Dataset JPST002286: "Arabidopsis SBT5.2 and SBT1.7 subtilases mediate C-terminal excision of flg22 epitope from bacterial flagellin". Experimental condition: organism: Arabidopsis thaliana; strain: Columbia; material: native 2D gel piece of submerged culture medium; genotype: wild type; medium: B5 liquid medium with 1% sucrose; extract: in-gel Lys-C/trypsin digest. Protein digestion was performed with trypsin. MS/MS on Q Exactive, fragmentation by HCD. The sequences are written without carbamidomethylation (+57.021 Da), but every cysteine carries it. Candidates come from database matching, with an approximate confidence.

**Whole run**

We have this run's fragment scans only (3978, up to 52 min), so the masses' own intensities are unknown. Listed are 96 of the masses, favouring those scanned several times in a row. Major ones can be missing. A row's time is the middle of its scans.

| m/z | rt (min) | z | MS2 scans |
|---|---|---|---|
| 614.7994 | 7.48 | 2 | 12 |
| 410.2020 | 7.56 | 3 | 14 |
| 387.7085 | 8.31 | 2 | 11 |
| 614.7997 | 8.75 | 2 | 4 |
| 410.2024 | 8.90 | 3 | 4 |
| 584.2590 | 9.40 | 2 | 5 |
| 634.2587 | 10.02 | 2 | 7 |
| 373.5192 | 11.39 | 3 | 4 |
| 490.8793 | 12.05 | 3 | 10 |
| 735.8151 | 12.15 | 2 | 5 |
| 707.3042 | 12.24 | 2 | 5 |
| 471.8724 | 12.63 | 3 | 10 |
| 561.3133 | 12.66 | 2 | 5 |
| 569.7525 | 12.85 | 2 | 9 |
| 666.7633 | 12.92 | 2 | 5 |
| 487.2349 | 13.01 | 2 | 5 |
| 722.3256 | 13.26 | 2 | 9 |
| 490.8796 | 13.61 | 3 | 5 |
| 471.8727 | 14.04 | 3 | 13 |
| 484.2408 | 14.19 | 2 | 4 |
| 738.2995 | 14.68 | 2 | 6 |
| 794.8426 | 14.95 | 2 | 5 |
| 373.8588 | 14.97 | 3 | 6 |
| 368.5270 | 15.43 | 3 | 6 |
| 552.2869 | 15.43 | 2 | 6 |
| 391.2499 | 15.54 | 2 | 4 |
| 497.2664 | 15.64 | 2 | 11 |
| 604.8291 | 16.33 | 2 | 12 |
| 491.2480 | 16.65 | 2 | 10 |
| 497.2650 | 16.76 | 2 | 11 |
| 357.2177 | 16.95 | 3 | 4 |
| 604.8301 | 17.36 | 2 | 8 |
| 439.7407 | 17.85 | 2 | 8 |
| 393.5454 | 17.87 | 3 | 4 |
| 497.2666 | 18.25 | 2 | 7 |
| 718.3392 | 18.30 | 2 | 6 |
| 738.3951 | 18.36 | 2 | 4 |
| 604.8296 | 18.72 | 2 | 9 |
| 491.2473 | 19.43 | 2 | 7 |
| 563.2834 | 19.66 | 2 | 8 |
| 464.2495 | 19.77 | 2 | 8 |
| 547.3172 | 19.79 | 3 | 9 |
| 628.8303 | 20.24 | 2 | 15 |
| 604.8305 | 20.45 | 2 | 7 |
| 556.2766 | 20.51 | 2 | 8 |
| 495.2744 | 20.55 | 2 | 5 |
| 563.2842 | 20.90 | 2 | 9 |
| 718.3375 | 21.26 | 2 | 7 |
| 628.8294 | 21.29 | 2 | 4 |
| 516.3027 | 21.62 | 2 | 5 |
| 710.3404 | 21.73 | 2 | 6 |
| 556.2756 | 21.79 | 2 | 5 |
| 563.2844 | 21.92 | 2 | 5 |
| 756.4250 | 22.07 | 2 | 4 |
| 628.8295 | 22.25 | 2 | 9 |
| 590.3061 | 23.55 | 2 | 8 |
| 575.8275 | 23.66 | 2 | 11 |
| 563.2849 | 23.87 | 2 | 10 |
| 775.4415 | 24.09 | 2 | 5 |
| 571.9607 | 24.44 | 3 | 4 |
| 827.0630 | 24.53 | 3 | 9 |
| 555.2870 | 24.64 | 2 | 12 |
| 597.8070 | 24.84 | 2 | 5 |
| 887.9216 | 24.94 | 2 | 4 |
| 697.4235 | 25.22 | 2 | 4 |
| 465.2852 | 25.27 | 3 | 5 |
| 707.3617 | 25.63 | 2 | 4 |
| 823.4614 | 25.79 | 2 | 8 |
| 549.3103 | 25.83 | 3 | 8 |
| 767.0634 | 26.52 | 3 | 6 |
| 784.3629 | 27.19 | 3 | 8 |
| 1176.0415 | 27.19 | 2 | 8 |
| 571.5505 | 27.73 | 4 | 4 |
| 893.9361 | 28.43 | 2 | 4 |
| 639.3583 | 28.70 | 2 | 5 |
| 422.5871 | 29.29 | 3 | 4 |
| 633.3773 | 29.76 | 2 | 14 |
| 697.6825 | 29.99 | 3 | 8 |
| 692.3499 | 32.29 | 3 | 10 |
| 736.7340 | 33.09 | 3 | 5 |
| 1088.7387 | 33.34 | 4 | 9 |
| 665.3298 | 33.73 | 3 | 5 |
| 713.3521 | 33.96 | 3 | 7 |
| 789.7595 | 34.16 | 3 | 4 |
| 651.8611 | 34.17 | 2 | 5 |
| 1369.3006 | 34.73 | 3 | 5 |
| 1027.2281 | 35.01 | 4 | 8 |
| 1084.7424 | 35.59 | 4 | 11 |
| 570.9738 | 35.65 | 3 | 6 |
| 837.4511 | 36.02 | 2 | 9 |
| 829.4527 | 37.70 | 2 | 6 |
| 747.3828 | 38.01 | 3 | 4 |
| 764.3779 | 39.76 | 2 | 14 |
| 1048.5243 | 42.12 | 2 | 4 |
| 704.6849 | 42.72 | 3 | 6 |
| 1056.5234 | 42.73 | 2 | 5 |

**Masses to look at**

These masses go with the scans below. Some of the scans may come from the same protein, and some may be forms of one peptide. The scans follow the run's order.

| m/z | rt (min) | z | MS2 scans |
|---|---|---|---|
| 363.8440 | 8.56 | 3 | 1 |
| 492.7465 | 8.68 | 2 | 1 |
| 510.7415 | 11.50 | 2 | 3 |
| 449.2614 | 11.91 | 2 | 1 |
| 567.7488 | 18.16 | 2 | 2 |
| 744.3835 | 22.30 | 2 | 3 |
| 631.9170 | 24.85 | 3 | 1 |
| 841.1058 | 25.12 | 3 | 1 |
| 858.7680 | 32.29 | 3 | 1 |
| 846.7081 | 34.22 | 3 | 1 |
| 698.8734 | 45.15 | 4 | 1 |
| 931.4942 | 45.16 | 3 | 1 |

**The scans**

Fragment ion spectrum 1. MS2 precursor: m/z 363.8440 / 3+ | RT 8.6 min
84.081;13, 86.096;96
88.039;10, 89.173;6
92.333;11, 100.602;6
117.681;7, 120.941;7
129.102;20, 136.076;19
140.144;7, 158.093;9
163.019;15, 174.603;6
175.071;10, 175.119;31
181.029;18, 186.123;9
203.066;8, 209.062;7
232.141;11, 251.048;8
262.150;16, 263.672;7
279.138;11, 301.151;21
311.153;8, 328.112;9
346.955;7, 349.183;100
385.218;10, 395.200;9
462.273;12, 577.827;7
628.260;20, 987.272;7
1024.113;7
Fragment assignments:
- 84.081: K-17 immonium
- 86.096: L/I immonium
- 88.039: D immonium
- 158.093: y1-17
- 175.071: int(SS)
- 175.119: y1
- 186.123: b2
- 262.150: y2
- 301.151: b3
- 328.112: int(DPD)
- 349.183: y3
- 462.273: y4
- 628.260: b6
Call: GKDPDDLSSR (99%)
Source protein: Amidase family protein (At5g07360, F4K6N3, Arabidopsis thaliana)

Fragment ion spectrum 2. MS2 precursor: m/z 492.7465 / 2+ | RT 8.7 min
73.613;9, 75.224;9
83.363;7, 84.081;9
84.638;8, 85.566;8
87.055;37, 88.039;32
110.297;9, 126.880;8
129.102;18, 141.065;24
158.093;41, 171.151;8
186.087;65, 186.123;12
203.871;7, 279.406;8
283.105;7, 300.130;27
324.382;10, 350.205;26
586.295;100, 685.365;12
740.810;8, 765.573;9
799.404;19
Fragment assignments:
- 87.055: a1
- 158.093: a2
- 186.087: b2
- 283.105: b3-17
- 300.130: b3
- 586.295: y5
- 685.365: y6
- 799.404: y7
Call: NANVPNAER (90%)
Source protein: glucan endo-1,3-beta-D-glucosidase (AT9943_LOCUS10046, A0A7G2EIU4, Arabidopsis thaliana)

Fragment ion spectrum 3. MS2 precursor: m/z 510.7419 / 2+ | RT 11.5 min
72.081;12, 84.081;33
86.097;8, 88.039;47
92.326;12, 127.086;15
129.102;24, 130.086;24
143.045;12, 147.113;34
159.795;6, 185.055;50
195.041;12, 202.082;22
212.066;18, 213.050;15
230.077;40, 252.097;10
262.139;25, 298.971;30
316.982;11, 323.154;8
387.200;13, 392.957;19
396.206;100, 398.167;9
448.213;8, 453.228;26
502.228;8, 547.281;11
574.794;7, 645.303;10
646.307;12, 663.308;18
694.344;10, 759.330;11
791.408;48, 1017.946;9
Fragment assignments:
- 84.081: K-17 immonium
- 88.039: a1
- 129.102: y1-18
- 130.086: y1-17
- 147.113: y1
- 202.082: a2
- 212.066: b2-18
- 213.050: b2-17
- 230.077: b2
- 262.139: y2
- 387.200: y6-18(2+)
- 396.206: y6(2+)
- 453.228: y7(2+)
- 502.228: parent-17(2+)
- 547.281: y4
- 645.303: int(PFRED)
- 694.344: y5
- 759.330: b6
- 791.408: y6
Call: DNPFREDK (99%)
Source protein: HIPL1 protein (HIPL1, Q9SSG3, Arabidopsis thaliana)

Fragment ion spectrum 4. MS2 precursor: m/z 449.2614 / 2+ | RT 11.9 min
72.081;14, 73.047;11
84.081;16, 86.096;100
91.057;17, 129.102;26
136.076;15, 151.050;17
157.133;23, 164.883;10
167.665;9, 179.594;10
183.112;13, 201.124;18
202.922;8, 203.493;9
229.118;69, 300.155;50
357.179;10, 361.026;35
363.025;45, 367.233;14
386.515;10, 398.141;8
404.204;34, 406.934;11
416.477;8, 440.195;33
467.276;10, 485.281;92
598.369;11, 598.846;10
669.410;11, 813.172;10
Fragment assignments:
- 72.081: V immonium
- 86.096: L/I immonium
- 201.124: a2
- 229.118: b2
- 467.276: y4-18
- 485.281: y4
- 669.410: y6
Call: DLLANVPR (75%); DLALNVPR (5%)
Source protein: NAD(+)--protein-arginine ADP-ribosyltransferase Tre1-like N-terminal domain-containing protein (ALP13_03613, A0A3M6C8D7, Pseudomonas syringae), if the peptide is right

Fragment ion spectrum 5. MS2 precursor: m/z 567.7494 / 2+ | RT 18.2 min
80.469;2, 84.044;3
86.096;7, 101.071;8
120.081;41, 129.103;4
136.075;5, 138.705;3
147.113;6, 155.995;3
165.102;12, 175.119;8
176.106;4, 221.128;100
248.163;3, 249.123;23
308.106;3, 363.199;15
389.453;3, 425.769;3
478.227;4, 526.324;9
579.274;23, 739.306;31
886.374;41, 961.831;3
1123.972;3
Fragment assignments:
- 120.081: F immonium
- 175.119: y1
- 221.128: a2
- 249.123: b2
- 308.106: int(FC)
- 363.199: y3
- 478.227: y4
- 579.274: y5
- 739.306: y6
- 886.374: y7
Call: TFFCTDTSR (99%)
Source protein: Acid beta-fructofuranosidase 4, vacuolar (BFRUCT4, Q39041, Arabidopsis thaliana)

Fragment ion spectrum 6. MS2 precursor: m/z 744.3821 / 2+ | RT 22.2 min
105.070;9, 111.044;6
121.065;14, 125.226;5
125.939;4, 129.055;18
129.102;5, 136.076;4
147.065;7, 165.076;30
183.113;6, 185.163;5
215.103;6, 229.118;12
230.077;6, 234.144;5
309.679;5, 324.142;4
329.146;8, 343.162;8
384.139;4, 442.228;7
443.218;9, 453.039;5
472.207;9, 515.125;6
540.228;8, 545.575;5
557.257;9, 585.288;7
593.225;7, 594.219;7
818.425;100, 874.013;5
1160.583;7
Fragment assignments:
- 129.102: y1-18
- 215.103: int(DV)
- 229.118: b2
- 230.077: int(DN)
- 234.144: y2
- 329.146: int(VDN)
- 343.162: int(DNI)
- 442.228: int(VDNI)
- 443.218: b4
- 472.207: int(PSASE)
- 540.228: b5-17
- 557.257: b5
- 585.288: int(PSASEI)
- 818.425: y8
- 1160.583: y11
Call: LDVDNIPSASEISK (90%)
Source protein: HIPL1 protein (HIPL1, Q9SSG3, Arabidopsis thaliana)

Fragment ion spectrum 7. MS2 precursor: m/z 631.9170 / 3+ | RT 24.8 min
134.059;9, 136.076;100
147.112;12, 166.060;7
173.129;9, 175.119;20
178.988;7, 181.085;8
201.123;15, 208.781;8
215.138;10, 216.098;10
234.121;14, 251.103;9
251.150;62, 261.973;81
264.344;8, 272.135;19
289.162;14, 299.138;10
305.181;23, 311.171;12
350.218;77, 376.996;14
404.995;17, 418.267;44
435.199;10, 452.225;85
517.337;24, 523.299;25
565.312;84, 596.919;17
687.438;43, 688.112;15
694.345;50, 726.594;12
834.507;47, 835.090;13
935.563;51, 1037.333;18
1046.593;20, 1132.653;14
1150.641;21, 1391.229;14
Fragment assignments: no assignments
Call: unidentified
A peptide near this m/z would explain some peaks: ISQTFGLVIGTK [z=2] - y1 147.112, b2 201.123, y3 305.181, y4 418.267, y5 517.337, y7 687.438, y8 834.507, y11 1150.641

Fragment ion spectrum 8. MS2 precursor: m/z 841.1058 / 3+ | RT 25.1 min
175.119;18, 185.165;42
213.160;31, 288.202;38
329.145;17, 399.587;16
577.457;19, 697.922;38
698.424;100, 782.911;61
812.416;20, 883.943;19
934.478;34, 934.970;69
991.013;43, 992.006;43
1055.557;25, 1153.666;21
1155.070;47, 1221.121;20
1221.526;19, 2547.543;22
Fragment assignments:
- 175.119: y1
- 185.165: a2
- 213.160: b2
- 288.202: y2
- 329.145: int(AEQ)
- 782.911: y13(2+)
- 883.943: y15(2+)
- 934.478: y16(2+)
- 991.013: y17(2+)
- 1155.070: y20(2+)
Call: IVAEQLTSDHNAALEEVRQELR (90%)
Source protein: Probable protein phosphatase 2C 68 (PP2C68, Q84JD5, Arabidopsis thaliana)

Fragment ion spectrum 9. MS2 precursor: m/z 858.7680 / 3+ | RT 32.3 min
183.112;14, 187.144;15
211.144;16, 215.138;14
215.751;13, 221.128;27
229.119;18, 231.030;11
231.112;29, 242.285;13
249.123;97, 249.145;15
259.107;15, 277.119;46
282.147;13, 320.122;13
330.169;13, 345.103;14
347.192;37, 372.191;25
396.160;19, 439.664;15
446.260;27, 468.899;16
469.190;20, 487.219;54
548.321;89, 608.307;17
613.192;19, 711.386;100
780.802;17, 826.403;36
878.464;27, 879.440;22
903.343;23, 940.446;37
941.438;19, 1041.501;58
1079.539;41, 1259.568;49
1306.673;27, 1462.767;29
Fragment assignments:
- 249.123: a2
- 259.107: b2-18
- 277.119: b2
- 330.169: y3-17
- 347.192: y3
- 372.191: b3-18
- 396.160: int(SGNH)
- 446.260: y4
- 487.219: b4-18
- 878.464: y8
- 1079.539: y10
- 1306.673: y12
- 1462.767: y14
Call: EFLDISGNHVGVNINSMTSLVAEK (90%)
Source protein: Lectin-like protein At3g16530 (At3g16530, Q9LK72, Arabidopsis thaliana)
Likely also present: FTFGDGDYPTTISMTNDYPIYR [z=3] - y4 548.321, y5 711.386, y6 826.403, y7 940.446, y8 1041.501, y10 1259.568

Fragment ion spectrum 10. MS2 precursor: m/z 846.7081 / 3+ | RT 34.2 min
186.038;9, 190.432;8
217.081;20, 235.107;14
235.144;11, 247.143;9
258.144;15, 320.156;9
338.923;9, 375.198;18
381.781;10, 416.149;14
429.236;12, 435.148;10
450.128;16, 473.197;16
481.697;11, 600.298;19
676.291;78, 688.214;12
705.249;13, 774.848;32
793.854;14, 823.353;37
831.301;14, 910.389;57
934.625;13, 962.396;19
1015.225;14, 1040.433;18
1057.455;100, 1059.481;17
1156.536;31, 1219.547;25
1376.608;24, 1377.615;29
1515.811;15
Fragment assignments:
- 235.107: int(FS)
- 247.143: int(VF)
- 258.144: int(SGL)
- 375.198: y3
- 450.128: b4
- 473.197: y4-17
- 676.291: y6
- 705.249: b7
- 823.353: y7
- 910.389: y8
- 1040.433: y9-17
- 1057.455: y9
- 1376.608: y12
- 1377.615: y12 iso1
Call: CSDSPGTSGLSLGYVFSFGEDNNK (90%)
Source protein: HIPL1 protein (HIPL1, Q9SSG3, Arabidopsis thaliana)

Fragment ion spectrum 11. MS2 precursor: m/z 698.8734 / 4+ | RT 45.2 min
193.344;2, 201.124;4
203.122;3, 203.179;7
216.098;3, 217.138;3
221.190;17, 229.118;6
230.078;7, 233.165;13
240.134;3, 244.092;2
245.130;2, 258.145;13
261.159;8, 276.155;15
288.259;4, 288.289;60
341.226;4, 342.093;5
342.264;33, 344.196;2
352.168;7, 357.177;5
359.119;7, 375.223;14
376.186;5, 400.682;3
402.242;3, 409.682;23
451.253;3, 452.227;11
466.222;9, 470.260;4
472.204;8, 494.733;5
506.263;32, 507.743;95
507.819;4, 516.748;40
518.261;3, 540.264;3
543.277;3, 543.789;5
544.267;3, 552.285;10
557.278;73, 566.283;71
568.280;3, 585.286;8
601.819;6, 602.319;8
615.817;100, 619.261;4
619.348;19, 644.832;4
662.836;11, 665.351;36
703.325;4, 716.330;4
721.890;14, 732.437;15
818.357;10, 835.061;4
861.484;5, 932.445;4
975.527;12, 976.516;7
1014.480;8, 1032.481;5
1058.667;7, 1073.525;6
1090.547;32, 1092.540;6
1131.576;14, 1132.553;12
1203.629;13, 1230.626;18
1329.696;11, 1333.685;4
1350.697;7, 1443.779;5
Fragment assignments:
- 201.124: int(TV)
- 216.098: int(NE-28)
- 217.138: int(LM-28)
- 229.118: int(DI)
- 230.078: int(DN)
- 233.165: int(IF-28)
- 244.092: int(NE)
- 245.130: int(LM)
- 258.145: y2-18
- 261.159: int(IF)
- 276.155: y2
- 352.168: b5(2+)
- 357.177: int(NEL)
- 359.119: int(DNE)
- 375.223: y3
- 376.186: int(FID)
- 400.682: b6-18(2+)
- 409.682: b6(2+)
- 451.253: b3
- 466.222: b7(2+)
- 470.260: int(NELL)
- 472.204: int(IDNE)
- 506.263: y4
- 507.743: b8-18(2+)
- 516.748: b8(2+)
- 557.278: b9-18(2+)
- 566.283: b9(2+)
- 602.319: y10(2+)
- 615.817: b10(2+)
- 619.348: y5
- 665.351: b11(2+)
- 703.325: b5
- 721.890: b12(2+)
- 732.437: y6
- 818.357: b6
- 861.484: y7
- 975.527: y8
- 1014.480: b8-18
- 1032.481: b8
- 1073.525: y9-17
- 1090.547: y9
- 1203.629: y10
- 1230.626: b10
- 1329.696: b11
- 1333.685: y11-17
- 1350.697: y11
Call: RFFHDDITVVVIFIDNELLMVEK (99%)
Source protein: Probable protein phosphatase 2C 68 (PP2C68, Q84JD5, Arabidopsis thaliana)

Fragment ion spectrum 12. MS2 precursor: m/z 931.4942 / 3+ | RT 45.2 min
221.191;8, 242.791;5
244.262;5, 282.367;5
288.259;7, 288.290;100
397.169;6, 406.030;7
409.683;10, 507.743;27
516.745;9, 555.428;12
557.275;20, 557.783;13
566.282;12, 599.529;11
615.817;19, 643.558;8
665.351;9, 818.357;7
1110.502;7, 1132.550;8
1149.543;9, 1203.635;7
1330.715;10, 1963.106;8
Same neutral mass as scan 11, in a different charge state and at about the same time. Shared peaks include that scan's b6, b6(2+), b8(2+), b9(2+), b10(2+), b11(2+) and y10.
Fragment assignments:
- 409.683: b6(2+)
- 507.743: b8-18(2+)
- 516.745: b8(2+)
- 557.275: b9-18(2+)
- 566.282: b9(2+)
- 615.817: b10(2+)
- 665.351: b11(2+)
- 818.357: b6
- 1203.635: y10
Call: RFFHDDITVVVIFIDNELLMVEK (90%)
Source protein: Probable protein phosphatase 2C 68 (PP2C68, Q84JD5, Arabidopsis thaliana)

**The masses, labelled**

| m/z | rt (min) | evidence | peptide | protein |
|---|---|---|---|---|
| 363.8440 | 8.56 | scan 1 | GKDPDDLSSR | Amidase family protein (F4K6N3) |
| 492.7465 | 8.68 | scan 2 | NANVPNAER | glucan endo-1,3-beta-D-glucosidase (A0A7G2EIU4) |
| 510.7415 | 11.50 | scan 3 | DNPFREDK | HIPL1 |
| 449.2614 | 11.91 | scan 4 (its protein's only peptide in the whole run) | DLLANVPR (uncertain) | NAD(+)--protein-arginine ADP-ribosyltransferase Tre1-like N-terminal domain-containing protein (A0A3M6C8D7), if the peptide is right (rests on one peptide) |
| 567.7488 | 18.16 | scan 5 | TFFCTDTSR | BFRUCT4 |
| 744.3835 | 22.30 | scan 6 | LDVDNIPSASEISK | HIPL1 |
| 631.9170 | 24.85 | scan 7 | unassigned | - |
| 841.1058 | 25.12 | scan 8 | IVAEQLTSDHNAALEEVRQELR | PP2C68 |
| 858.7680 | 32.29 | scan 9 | EFLDISGNHVGVNINSMTSLVAEK | At3g16530 |
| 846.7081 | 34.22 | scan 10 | CSDSPGTSGLSLGYVFSFGEDNNK | HIPL1 |
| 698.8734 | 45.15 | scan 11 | RFFHDDITVVVIFIDNELLMVEK | PP2C68 |
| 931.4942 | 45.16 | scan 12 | RFFHDDITVVVIFIDNELLMVEK | PP2C68 |

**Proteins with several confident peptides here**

- Scans 3, 6 and 10: 3 peptides of HIPL1 protein (HIPL1, Q9SSG3, Arabidopsis thaliana). These scans cover residues 410-423, 435-442 and 598-621 of its 695 residues.
- Scans 8, 11 and 12: 2 peptides of Probable protein phosphatase 2C 68 (PP2C68, Q84JD5, Arabidopsis thaliana). These scans cover residues 188-209 and 346-368 of its 393 residues.